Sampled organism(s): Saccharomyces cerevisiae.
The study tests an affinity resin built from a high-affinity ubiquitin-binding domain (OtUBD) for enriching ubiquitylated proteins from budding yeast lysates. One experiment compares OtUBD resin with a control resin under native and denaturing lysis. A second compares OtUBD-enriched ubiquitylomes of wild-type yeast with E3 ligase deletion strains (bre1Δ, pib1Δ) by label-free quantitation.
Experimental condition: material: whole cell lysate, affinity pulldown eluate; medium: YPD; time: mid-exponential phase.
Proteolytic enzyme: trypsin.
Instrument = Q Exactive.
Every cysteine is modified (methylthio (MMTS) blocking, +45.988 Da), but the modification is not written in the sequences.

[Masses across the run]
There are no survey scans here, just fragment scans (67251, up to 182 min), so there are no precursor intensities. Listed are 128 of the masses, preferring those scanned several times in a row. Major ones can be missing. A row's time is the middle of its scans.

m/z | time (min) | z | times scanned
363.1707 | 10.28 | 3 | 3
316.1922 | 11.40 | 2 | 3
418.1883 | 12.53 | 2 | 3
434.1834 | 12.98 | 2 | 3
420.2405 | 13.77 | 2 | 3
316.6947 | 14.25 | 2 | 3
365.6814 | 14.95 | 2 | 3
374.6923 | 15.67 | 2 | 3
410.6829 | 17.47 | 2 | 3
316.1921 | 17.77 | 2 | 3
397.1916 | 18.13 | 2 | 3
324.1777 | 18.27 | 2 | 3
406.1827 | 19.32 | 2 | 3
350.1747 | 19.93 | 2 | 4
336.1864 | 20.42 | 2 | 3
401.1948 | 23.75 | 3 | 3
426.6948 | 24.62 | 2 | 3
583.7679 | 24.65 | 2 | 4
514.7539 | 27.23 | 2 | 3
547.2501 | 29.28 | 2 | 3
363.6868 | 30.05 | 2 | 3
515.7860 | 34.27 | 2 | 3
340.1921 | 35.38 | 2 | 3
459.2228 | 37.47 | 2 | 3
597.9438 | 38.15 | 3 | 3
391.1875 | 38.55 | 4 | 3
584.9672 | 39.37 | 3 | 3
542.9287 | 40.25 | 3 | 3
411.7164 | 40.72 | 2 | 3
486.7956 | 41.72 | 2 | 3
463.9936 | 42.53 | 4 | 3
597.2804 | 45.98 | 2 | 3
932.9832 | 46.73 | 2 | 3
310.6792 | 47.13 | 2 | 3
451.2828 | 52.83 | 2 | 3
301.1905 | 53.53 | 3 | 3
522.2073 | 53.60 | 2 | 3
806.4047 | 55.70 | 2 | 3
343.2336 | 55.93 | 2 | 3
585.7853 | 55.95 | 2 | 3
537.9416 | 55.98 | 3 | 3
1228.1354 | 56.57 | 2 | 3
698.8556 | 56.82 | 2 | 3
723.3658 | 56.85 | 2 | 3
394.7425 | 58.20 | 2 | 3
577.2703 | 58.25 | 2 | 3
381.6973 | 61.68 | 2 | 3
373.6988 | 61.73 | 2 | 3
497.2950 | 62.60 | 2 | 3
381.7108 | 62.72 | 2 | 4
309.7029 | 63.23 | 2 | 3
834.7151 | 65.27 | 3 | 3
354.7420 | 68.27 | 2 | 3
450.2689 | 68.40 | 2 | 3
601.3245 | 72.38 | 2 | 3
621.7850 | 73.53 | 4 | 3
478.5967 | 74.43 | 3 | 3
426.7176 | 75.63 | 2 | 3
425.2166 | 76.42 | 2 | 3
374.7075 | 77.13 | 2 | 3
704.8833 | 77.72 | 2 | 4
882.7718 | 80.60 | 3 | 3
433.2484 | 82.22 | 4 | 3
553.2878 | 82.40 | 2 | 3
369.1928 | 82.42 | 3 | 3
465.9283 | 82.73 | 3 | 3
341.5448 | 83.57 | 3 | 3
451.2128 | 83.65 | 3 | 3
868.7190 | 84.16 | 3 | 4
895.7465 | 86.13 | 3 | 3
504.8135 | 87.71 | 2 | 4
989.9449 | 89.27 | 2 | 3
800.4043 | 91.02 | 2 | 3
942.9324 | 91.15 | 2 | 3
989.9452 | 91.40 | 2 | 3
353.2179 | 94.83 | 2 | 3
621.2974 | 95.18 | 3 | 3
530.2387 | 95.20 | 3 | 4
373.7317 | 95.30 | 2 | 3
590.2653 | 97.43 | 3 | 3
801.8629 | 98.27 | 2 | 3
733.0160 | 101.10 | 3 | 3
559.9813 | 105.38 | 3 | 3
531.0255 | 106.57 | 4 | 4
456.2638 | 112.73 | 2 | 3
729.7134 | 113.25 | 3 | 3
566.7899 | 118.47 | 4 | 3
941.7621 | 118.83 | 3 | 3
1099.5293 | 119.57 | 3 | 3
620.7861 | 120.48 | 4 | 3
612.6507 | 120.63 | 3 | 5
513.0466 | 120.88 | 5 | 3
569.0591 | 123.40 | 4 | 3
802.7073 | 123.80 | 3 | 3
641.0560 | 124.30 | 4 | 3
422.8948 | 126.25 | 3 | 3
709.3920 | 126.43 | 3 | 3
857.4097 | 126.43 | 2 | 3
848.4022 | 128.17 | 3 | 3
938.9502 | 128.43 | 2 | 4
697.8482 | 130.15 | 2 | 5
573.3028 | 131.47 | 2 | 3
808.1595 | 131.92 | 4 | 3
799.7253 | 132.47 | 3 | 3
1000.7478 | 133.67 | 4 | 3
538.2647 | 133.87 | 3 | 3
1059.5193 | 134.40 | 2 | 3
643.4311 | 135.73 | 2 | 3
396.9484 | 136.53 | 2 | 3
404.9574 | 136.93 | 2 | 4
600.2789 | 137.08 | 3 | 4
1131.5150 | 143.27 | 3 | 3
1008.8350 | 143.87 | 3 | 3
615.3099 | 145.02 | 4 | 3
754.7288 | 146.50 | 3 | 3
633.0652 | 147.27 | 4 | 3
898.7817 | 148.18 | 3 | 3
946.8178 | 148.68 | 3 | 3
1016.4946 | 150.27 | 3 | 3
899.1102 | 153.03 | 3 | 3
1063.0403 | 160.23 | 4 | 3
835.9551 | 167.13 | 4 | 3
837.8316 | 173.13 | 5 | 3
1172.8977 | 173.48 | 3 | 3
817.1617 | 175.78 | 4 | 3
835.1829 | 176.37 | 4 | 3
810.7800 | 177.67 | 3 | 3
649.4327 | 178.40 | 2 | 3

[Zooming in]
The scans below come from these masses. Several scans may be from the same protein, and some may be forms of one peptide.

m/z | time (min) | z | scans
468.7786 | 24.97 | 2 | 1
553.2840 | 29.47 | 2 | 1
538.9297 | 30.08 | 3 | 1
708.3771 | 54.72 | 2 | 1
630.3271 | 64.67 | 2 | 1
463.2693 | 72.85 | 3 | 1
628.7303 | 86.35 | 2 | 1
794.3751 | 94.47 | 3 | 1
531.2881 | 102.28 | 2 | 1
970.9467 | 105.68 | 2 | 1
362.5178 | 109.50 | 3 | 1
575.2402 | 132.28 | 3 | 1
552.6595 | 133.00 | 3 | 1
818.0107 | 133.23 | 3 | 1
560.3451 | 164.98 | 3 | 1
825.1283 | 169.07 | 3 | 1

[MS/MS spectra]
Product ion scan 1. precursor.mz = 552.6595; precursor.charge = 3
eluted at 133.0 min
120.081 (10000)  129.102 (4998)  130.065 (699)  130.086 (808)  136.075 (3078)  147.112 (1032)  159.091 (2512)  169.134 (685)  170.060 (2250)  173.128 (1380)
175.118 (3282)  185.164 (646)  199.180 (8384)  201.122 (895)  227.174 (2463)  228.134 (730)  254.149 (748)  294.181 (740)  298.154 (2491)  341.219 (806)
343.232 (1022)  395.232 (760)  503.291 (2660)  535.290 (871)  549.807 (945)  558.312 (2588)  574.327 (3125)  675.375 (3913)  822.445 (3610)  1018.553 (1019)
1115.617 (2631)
Leading candidate: LIWKPPVFTASQLR
Assignment confidence: 99%
Protein: Histone acetyltransferase ESA1 (ESA1, Q08649)
Annotated peaks:
120.081  F immonium
159.091  W immonium
175.118  y1
199.180  a2
227.174  b2
294.181  internal PPV
503.291  y4
558.312  y10++
574.327  y5
675.375  y6
822.445  y7
1018.553  y9
1115.617  y10

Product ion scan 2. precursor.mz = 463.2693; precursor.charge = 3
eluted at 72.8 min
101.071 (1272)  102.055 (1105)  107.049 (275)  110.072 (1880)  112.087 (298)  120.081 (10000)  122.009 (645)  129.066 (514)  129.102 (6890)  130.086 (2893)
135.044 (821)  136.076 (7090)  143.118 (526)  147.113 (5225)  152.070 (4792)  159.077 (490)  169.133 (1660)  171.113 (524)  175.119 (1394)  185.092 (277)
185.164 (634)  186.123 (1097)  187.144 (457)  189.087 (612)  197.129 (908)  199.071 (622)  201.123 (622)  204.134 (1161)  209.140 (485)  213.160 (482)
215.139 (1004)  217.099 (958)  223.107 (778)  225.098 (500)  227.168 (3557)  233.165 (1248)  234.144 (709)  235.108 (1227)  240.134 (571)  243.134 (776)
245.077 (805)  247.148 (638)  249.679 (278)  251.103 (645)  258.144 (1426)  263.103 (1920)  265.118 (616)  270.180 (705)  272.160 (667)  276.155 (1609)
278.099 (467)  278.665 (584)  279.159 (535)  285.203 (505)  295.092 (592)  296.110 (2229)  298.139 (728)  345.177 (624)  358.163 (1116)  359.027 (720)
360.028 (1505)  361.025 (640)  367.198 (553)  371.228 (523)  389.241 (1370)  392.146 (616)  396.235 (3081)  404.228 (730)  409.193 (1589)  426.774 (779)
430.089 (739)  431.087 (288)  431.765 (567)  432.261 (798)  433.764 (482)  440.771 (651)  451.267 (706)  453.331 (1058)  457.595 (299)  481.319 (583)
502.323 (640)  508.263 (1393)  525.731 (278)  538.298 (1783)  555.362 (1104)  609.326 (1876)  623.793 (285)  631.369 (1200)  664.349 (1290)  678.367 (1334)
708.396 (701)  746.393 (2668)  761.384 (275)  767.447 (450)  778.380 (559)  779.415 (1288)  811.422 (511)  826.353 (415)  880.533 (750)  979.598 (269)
Leading candidate: RKPVQTGIVLCK
Assignment confidence: 99%
Protein: Nuclear polyadenylated RNA-binding protein NAB2 (NAB2, P32505)
Annotated peaks:
101.071  Q immonium
112.087  R-NH3 immonium
129.102  y1-H2O
130.086  y1-NH3
147.113  y1
278.099  y2-H2O
285.203  b2
296.110  y2
409.193  y3
431.765  b8-H2O++
432.261  b8-NH3++
440.771  b8++
457.595  p-NH3+++
508.263  y4
678.367  y6
767.447  b7
779.415  y7
880.533  b8
979.598  b9

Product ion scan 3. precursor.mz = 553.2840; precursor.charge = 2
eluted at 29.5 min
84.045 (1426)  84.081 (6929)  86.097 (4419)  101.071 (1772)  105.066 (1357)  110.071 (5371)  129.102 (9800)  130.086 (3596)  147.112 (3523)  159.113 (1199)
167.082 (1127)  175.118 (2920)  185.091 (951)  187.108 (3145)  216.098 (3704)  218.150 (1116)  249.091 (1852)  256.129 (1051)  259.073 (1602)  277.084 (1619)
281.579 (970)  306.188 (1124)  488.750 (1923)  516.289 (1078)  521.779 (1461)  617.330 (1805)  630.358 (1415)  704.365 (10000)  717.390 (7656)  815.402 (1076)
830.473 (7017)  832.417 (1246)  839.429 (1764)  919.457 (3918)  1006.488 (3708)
Leading candidate: VSSQSTNLNR
Assignment confidence: 99%
Protein: Condensin complex subunit 1 (YCS4, Q06156)
Annotated peaks:
84.045  Q-NH3 immonium
86.097  L/I immonium
101.071  Q immonium
159.113  a2
175.118  y1
187.108  b2
256.129  b3-H2O
516.289  y4
617.330  y5
704.365  y6
815.402  y7-NH3
832.417  y7
919.457  y8
1006.488  y9

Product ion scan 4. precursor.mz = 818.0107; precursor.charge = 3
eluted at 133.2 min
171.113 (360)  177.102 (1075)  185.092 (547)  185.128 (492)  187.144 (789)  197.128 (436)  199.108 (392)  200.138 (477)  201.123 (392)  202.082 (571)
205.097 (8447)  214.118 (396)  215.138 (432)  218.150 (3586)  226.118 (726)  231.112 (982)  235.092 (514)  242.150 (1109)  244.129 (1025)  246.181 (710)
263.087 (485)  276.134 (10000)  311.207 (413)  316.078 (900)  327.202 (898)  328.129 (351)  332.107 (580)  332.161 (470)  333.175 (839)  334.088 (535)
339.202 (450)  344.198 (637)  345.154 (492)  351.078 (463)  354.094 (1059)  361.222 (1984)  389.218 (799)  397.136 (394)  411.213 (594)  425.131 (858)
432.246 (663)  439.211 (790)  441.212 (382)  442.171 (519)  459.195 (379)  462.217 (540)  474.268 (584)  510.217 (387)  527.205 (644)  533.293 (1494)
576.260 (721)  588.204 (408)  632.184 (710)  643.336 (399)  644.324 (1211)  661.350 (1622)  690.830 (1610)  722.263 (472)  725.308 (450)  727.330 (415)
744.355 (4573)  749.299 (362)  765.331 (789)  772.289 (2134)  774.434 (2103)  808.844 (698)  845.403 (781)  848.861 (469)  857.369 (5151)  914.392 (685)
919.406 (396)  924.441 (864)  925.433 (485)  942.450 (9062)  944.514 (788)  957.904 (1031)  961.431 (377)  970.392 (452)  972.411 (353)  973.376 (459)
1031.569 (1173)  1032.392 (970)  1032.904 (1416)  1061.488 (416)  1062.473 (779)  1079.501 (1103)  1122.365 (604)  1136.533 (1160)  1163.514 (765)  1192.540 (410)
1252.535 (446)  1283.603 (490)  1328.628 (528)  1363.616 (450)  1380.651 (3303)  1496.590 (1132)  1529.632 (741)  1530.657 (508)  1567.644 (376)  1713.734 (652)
Leading candidate: FGALCSNPSCPFGHPTPANEDAK
Assignment confidence: 99%
Protein: Nuclear polyadenylated RNA-binding protein NAB2 (NAB2, P32505)
Annotated peaks:
171.113  internal PT-CO
177.102  a2
185.092  internal PS
185.128  internal AL
199.108  internal PT
200.138  y2-H2O
201.123  y2-NH3
202.082  internal SN
205.097  b2
218.150  y2
235.092  internal LC-CO
242.150  internal GAL
263.087  internal LC
276.134  b3
316.078  internal PSC-H2O
333.175  y3
334.088  internal PSC
351.078  internal CSN
361.222  a4
389.218  b4
439.211  internal PFGH
462.217  y4
527.205  internal PANED
576.260  y5
690.830  y13++
722.263  b7-NH3
727.330  y7-NH3
744.355  y7
765.331  y14++
808.844  y15++
845.403  y8
848.861  y16-NH3++
857.369  y16++
914.392  y17++
924.441  y9-H2O
925.433  y9-NH3
942.450  y9
957.904  y18++
1032.392  y19++
1061.488  y10-H2O
1062.473  y10-NH3
1079.501  y10
1136.533  y11
1283.603  y12
1363.616  y13-NH3
1380.651  y13
1529.632  y14
1713.734  y16

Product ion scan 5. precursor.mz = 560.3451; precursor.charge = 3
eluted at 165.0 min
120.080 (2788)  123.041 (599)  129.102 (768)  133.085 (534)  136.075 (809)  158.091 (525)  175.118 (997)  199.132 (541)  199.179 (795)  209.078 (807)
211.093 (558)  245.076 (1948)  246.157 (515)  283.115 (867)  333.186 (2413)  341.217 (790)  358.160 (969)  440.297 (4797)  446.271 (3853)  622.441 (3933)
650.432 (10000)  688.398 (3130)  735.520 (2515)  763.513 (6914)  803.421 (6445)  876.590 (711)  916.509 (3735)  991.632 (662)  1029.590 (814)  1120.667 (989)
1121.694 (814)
Leading candidate: RGILPIILDELISAR
Assignment confidence: 99%
Protein: DNA polymerase delta catalytic subunit (POL3, P15436)
Annotated peaks:
158.091  y1-NH3
175.118  y1
245.076  internal DE
246.157  y2
333.186  y3
358.160  internal LDE
440.297  b4
446.271  y4
622.441  a6
650.432  b6
688.398  y6
735.520  a7
763.513  b7
803.421  y7
876.590  b8
916.509  y8
991.632  b9
1029.590  y9
1120.667  b10

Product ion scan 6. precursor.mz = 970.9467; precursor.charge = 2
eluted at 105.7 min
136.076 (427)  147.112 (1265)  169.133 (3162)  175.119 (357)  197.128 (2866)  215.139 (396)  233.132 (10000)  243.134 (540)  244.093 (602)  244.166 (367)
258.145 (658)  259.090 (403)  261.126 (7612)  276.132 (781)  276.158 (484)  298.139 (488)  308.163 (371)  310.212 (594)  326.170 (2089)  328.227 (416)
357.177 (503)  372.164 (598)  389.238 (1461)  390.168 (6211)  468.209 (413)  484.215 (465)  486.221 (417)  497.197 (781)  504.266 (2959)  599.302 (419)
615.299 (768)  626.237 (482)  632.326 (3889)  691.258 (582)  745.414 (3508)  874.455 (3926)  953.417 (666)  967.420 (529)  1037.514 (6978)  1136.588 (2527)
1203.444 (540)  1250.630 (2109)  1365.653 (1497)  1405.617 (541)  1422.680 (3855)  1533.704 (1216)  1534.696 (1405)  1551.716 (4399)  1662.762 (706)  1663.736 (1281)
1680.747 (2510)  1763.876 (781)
Leading candidate: M[Oxidation]LEEGN[Deamidated]NVYEIQDLEK
Assignment confidence: 98%
Protein: Purine-cytosine permease FCY2 (FCY2, P17064)
Annotated peaks:
136.076  Y immonium
147.112  y1
197.128  b2-CH4SO
215.139  internal LE-CO
233.132  a2
243.134  internal LE
244.093  internal QD
258.145  y2-H2O
259.090  internal EE
261.126  b2
276.158  y2
326.170  b3-CH4SO
357.177  internal IQD
372.164  b3-H2O
389.238  y3
390.168  b3
486.221  internal EIQD
504.266  y4
615.299  y5-NH3
632.326  y5
691.258  b6
745.414  y6
874.455  y7
1037.514  y8
1136.588  y9
1250.630  y10
1365.653  y11
1422.680  y12
1533.704  y13-H2O
1534.696  y13-NH3
1551.716  y13
1662.762  y14-H2O
1663.736  y14-NH3
1680.747  y14

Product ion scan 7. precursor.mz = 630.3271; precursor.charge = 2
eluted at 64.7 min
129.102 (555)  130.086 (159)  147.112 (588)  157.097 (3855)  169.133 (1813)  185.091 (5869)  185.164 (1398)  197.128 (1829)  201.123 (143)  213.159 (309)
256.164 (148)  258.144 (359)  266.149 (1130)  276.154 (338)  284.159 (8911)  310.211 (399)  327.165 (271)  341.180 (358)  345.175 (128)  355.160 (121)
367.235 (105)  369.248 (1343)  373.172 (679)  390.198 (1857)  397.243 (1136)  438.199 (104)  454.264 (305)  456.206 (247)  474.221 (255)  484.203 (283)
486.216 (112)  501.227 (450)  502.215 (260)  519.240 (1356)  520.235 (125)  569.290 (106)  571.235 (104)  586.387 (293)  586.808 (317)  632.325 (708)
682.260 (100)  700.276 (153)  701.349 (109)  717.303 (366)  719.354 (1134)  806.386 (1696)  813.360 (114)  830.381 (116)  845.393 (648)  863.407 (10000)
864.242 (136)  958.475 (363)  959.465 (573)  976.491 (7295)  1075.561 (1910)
Leading candidate: SPVIGSSLENEK
Assignment confidence: 99%
Protein: Purine-cytosine permease FCY2 (FCY2, P17064)
Annotated peaks:
129.102  y1-H2O
130.086  y1-NH3
147.112  y1
157.097  a2
169.133  internal PV-CO
185.091  b2
185.164  internal VI-CO
197.128  internal PV
201.123  internal SL
213.159  internal VI
256.164  a3
258.144  y2-H2O
266.149  b3-H2O
276.154  y2
284.159  b3
310.211  internal PVI
345.175  internal IGSS
367.235  internal PVIG
369.248  a4
373.172  y3-NH3
390.198  y3
397.243  b4
454.264  b5
486.216  internal LENE
501.227  y4-H2O
502.215  y4-NH3
519.240  y4
586.808  y11++
632.325  y5
701.349  y6-H2O
719.354  y6
806.386  y7
845.393  y8-H2O
863.407  y8
958.475  y9-H2O
959.465  y9-NH3
976.491  y9
1075.561  y10

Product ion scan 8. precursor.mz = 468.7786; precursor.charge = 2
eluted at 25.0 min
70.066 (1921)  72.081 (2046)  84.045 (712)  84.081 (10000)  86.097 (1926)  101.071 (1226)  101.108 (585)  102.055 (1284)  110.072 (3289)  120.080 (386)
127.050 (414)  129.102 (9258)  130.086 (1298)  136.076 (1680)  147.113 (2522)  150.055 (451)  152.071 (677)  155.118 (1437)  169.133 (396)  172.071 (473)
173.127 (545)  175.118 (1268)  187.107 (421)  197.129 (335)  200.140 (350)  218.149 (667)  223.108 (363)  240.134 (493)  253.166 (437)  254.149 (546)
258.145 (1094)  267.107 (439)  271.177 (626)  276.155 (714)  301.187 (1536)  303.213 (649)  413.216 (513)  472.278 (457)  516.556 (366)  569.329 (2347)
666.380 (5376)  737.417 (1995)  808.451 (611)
Leading candidate: KAAPPPVEK
Assignment confidence: 99%
Protein: Nuclear polyadenylated RNA-binding protein NAB2 (NAB2, P32505)
Annotated peaks:
70.066  P immonium
72.081  V immonium
84.045  E-H2O immonium
84.081  K-NH3 immonium
101.108  a1
102.055  E immonium
129.102  y1-H2O
130.086  y1-NH3
147.113  y1
200.140  b2
240.134  internal AAP
253.166  b3-H2O
254.149  b3-NH3
258.145  y2-H2O
271.177  b3
276.155  y2
472.278  y4
569.329  y5
666.380  y6
737.417  y7
808.451  y8

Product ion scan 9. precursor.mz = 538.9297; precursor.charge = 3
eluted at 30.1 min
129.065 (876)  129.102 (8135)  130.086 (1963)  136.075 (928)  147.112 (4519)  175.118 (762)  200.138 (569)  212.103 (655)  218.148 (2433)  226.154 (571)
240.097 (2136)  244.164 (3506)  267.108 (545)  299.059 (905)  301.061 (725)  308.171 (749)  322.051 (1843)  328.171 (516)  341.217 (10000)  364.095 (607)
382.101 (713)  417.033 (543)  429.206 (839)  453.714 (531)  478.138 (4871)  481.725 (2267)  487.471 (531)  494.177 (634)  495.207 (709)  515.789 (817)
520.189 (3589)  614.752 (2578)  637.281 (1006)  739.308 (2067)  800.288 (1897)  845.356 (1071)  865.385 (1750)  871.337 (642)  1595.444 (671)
Leading candidate: none found

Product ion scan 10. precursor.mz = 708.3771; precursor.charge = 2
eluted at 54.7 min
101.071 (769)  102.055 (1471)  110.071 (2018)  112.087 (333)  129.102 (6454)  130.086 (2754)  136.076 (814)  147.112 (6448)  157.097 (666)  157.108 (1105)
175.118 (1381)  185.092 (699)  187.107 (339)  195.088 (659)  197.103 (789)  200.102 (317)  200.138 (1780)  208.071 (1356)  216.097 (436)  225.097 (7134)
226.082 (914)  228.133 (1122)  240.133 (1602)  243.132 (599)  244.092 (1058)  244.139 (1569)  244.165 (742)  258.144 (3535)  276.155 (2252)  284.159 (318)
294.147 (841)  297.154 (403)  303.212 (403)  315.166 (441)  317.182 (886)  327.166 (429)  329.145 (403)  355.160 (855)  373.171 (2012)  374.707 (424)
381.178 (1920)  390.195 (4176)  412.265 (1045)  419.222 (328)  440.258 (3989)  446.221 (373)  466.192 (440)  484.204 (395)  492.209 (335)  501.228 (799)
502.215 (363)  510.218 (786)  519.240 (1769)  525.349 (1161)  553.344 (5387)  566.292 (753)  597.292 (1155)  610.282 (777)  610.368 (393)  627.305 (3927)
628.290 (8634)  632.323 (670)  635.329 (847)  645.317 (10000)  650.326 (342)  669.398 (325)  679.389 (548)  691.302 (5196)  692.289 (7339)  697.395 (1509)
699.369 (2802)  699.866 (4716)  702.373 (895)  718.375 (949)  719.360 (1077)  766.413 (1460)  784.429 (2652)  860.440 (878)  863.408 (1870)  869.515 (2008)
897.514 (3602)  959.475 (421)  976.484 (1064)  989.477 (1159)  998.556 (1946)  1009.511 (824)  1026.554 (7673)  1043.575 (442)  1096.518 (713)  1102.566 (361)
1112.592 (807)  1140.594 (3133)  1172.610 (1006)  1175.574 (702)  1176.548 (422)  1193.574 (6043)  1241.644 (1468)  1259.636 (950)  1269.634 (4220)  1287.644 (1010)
Against scan 7, this peptide measures about 156.10 Da heavier. Shared peaks include that scan's y1, y2, y3, y4, y5, y6, y8 and y9. Shifted by that mass: that scan's b3 to 440.258 (b4 here), b4 to 553.344 (b5 here), b5 to 610.368 (b6 here).
Leading candidate: RSPVIGSSLENEK
Assignment confidence: 99%
Protein: Purine-cytosine permease FCY2 (FCY2, P17064)
Annotated peaks:
102.055  E immonium
112.087  R-NH3 immonium
129.102  y1-H2O
130.086  y1-NH3
147.112  y1
157.097  internal SP-CO
185.092  internal SP
216.097  internal EN-CO
226.082  internal EN-H2O
243.132  internal LE
244.092  internal EN
244.139  b2
258.144  y2-H2O
276.155  y2
284.159  internal SPV
373.171  y3-NH3
390.195  y3
412.265  a4
440.258  b4
501.228  y4-H2O
502.215  y4-NH3
519.240  y4
525.349  a5
553.344  b5
610.368  b6
632.323  y5
635.329  b12++
669.398  a7
679.389  b7-H2O
697.395  b7
699.369  p-H2O++
699.866  p-NH3++
719.360  y6
766.413  b8-H2O
784.429  b8
863.408  y8
869.515  a9
897.514  b9
959.475  y9-NH3
976.484  y9
998.556  a10
1026.554  b10
1140.594  b11
1172.610  y11
1241.644  y12-H2O
1259.636  y12
1269.634  b12
Probably mixed in: SHPSDNTIFNSAK/2 at m/z 709.34, with b2 225.097, y4 419.222, y5 566.292, y10 1096.518, y11 1193.574

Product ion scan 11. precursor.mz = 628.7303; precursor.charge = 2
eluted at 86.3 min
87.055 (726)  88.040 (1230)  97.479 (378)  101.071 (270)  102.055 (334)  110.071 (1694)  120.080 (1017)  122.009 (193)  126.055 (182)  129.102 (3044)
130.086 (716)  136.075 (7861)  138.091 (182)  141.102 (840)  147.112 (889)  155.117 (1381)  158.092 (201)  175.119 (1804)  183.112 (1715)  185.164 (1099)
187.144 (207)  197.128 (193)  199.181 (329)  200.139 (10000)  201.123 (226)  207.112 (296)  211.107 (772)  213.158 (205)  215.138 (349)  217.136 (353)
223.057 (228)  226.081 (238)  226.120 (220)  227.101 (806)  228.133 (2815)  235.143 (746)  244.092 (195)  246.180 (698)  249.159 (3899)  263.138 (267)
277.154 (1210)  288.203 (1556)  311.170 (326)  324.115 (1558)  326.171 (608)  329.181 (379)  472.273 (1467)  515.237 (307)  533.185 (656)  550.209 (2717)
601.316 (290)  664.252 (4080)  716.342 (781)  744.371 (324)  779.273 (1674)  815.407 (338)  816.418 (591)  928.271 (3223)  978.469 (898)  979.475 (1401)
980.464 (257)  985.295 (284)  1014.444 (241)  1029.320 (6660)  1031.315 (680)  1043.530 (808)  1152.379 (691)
Leading candidate: NLTCDNPECR
Assignment confidence: 99%
Protein: Nuclear polyadenylated RNA-binding protein NAB2 (NAB2, P32505)
Annotated peaks:
87.055  a1
88.040  D immonium
102.055  E immonium
158.092  y1-NH3
175.119  y1
187.144  internal LT-CO
197.128  internal LT-H2O
200.139  a2
211.107  b2-NH3
215.138  internal LT
227.101  internal PE
228.133  b2
311.170  b3-H2O
324.115  y2
329.181  b3
533.185  y4-NH3
550.209  y4
664.252  y5
779.273  y6
928.271  y7
1029.320  y8
Probably mixed in: YLYVDEPEVK/2 at m/z 627.82, with y1 147.112, y2 246.180, b2 277.154, y4 472.273, y5 601.316, y6 716.342, y7 815.407, y8 978.469

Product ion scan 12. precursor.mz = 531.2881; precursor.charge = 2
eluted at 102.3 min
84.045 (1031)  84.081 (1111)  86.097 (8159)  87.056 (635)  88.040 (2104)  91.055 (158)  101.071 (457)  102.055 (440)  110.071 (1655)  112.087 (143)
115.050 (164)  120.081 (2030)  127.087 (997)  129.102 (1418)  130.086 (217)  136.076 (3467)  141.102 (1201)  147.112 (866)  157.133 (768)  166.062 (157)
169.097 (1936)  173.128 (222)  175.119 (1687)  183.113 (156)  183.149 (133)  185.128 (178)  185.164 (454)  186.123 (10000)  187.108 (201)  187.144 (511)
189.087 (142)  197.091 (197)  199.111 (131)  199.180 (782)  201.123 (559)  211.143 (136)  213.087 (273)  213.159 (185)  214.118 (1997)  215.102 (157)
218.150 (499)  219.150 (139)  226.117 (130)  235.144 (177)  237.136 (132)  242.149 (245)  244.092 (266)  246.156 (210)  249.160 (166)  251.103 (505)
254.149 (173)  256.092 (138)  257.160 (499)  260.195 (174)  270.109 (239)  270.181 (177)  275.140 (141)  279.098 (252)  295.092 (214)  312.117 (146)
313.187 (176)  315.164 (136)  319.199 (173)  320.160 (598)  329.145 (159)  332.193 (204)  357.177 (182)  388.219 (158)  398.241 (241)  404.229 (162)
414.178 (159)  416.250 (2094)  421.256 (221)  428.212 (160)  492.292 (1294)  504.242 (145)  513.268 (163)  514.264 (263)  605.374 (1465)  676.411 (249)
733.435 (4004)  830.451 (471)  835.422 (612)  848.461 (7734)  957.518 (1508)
Leading candidate: NVDGALAFVR
Assignment confidence: 99%
Protein: DNA polymerase delta catalytic subunit (POL3, P15436)
Annotated peaks:
86.097  L/I immonium
87.056  a1
88.040  D immonium
112.087  R-NH3 immonium
120.081  F immonium
157.133  internal AL-CO
175.119  y1
185.128  internal AL
186.123  a2
187.108  internal VD-CO
197.091  b2-NH3
214.118  b2
215.102  internal VD
242.149  internal GAL
244.092  internal DGA
257.160  y2-NH3
312.117  b3-NH3
313.187  internal GALA
329.145  b3
357.177  internal DGAL
404.229  y3-NH3
421.256  y3
492.292  y4
605.374  y5
676.411  y6
733.435  y7
830.451  y8-H2O
848.461  y8

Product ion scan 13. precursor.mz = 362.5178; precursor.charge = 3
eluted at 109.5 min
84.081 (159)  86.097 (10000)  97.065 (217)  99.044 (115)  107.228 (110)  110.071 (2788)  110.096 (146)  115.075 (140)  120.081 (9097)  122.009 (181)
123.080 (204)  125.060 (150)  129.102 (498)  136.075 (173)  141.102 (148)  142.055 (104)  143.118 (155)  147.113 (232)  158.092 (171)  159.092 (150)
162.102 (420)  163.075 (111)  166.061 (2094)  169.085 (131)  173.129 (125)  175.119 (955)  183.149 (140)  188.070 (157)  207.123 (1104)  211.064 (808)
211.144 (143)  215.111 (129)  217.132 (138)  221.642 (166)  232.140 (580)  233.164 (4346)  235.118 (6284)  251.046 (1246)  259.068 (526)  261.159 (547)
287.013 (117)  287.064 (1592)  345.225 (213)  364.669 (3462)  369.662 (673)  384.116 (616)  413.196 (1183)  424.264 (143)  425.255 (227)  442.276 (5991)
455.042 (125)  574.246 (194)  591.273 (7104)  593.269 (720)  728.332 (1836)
Leading candidate: LFPHCPLGR
Assignment confidence: 99%
Protein: Nuclear polyadenylated RNA-binding protein NAB2 (NAB2, P32505)
Annotated peaks:
86.097  L/I immonium
110.071  H immonium
120.081  F immonium
158.092  y1-NH3
175.119  y1
183.149  internal PL-CO
207.123  internal PH-CO
211.144  internal PL
215.111  y2-NH3
221.642  y4++
232.140  y2
233.164  a2
235.118  internal PH
259.068  internal HC-CO
261.159  b2
287.064  internal HC
345.225  y3
364.669  y6++
384.116  internal PHC
413.196  y7++
424.264  y4-H2O
442.276  y4
574.246  y5-NH3
591.273  y5
728.332  y6

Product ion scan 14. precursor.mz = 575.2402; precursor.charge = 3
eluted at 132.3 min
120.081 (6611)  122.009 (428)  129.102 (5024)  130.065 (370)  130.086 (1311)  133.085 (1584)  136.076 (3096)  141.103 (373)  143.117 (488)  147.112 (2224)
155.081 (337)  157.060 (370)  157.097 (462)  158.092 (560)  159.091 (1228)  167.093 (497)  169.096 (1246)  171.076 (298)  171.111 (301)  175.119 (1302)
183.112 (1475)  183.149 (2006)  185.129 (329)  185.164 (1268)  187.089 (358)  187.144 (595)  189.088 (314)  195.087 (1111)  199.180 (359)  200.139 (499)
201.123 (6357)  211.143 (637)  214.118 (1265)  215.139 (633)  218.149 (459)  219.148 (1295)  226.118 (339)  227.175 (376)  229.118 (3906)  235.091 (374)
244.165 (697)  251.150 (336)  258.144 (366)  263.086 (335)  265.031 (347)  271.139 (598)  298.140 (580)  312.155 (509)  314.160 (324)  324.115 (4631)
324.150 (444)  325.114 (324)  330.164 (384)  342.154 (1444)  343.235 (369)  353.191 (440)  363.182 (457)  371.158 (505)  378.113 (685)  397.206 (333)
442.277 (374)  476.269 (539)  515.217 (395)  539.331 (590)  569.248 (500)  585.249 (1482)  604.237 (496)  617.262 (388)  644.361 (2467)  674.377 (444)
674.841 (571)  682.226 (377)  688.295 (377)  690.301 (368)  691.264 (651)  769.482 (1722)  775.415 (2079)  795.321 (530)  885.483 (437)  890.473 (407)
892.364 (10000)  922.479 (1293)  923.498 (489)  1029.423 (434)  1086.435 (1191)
Leading candidate: IDCLFGHPINEDCR
Assignment confidence: 99%
Protein: Nuclear polyadenylated RNA-binding protein NAB2 (NAB2, P32505)
Annotated peaks:
120.081  F immonium
158.092  y1-NH3
175.119  y1
201.123  a2
229.118  b2
324.115  y2
342.154  internal FGH
378.113  b3
515.217  y8++
617.262  y10++
682.226  y5
892.364  y7
1029.423  y8
1086.435  y9

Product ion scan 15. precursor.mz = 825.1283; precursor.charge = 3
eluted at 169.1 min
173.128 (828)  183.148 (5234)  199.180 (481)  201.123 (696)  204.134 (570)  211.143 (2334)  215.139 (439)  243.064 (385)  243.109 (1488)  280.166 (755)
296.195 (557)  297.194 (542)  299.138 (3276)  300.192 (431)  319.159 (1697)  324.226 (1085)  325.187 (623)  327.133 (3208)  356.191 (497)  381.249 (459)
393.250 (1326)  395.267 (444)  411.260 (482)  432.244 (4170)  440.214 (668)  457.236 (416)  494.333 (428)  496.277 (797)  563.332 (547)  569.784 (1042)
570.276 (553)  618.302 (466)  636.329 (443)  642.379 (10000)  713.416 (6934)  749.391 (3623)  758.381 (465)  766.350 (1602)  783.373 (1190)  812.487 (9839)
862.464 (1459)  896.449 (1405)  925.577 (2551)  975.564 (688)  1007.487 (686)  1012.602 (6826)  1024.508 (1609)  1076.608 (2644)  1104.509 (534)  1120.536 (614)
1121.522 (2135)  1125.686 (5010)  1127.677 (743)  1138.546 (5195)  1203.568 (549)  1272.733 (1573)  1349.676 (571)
Leading candidate: YYLTNQLQNPIISIVAPIIGDK
Assignment confidence: 99%
Protein: DNA polymerase delta catalytic subunit (POL3, P15436)
Annotated peaks:
173.128  internal IS-CO
183.148  internal PI-CO
201.123  internal IS
211.143  internal PI
215.139  internal LT
243.109  internal NQ
299.138  a2
300.192  internal SIV
319.159  y3
324.226  internal PII
325.187  internal NPI
327.133  b2
356.191  internal NQL
381.249  internal IVAP
395.267  internal APII
411.260  internal PIIS
432.244  y4
440.214  b3
457.236  internal LTNQ
496.277  internal PIIGD
642.379  y6
713.416  y7
783.373  b6
812.487  y8
896.449  b7
925.577  y9
1007.487  b8-NH3
1012.602  y10
1024.508  b8
1120.536  b9-H2O
1121.522  b9-NH3
1125.686  y11
1138.546  b9

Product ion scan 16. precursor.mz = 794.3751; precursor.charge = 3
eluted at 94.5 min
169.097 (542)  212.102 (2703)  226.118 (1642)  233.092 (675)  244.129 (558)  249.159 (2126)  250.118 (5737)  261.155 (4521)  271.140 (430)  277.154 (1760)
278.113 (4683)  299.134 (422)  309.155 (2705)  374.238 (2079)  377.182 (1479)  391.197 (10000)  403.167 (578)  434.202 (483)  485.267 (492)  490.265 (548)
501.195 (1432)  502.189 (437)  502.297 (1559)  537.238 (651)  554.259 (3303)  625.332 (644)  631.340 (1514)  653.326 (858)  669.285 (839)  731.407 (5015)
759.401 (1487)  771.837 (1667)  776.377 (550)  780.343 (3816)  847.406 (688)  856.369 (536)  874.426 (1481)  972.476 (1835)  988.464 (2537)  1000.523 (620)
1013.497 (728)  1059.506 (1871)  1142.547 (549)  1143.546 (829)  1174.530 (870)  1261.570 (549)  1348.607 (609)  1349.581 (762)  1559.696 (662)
Leading candidate: NYLYVPAPNSSDANDQEQINK selected as M+1
Assignment confidence: 99%
Protein: DNA polymerase delta catalytic subunit (POL3, P15436)
Annotated peaks:
169.097  internal PA
212.102  internal PN
244.129  y2-NH3
249.159  internal YL-CO
250.118  a2
261.155  y2
277.154  internal YL
278.113  b2
299.134  internal PNS
374.238  y3
391.197  b3
485.267  y4-NH3
501.195  internal DQEQ
502.297  y4
537.238  b4-NH3
554.259  b4
625.332  a5
631.340  y5
653.326  b5
759.401  y6
771.837  y14-NH3++
780.343  y14++
874.426  y7
988.464  y8
1059.506  y9
1174.530  y10
1261.570  y11
1348.607  y12
1559.696  y14

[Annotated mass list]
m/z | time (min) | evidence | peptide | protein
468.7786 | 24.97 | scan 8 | KAAPPPVEK | NAB2
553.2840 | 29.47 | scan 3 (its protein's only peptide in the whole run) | VSSQSTNLNR | YCS4 (rests on one peptide)
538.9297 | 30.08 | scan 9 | no label | -
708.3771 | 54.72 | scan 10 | RSPVIGSSLENEK | FCY2
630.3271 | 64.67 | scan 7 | SPVIGSSLENEK | FCY2
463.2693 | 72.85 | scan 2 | RKPVQTGIVLCK | NAB2
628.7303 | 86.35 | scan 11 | NLTCDNPECR | NAB2
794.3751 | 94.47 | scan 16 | NYLYVPAPNSSDANDQEQINK selected as M+1 | POL3
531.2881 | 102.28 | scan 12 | NVDGALAFVR | POL3
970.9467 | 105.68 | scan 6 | M[Oxidation]LEEGN[Deamidated]NVYEIQDLEK | FCY2
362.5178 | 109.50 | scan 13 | LFPHCPLGR | NAB2
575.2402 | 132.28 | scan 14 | IDCLFGHPINEDCR | NAB2
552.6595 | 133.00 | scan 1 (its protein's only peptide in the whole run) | LIWKPPVFTASQLR | ESA1 (rests on one peptide)
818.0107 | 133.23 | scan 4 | FGALCSNPSCPFGHPTPANEDAK | NAB2
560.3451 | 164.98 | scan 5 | RGILPIILDELISAR | POL3
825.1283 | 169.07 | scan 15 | YYLTNQLQNPIISIVAPIIGDK | POL3

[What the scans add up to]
- Scans 2, 4, 8, 11, 13 and 14: 6 peptides of Nuclear polyadenylated RNA-binding protein NAB2 (NAB2, P32505). These scans cover residues 264-272, 330-364, 374-383, 402-410 and 446-459 of its 525 residues.
- Scans 5, 12, 15 and 16: 4 peptides of DNA polymerase delta catalytic subunit (POL3, P15436). These scans cover residues 158-178, 660-674, 862-871 and 956-977 of its 1097 residues.
- Scans 6, 7 and 10: 3 peptides of Purine-cytosine permease FCY2 (FCY2, P17064). These scans cover residues 1-29 of its 533 residues.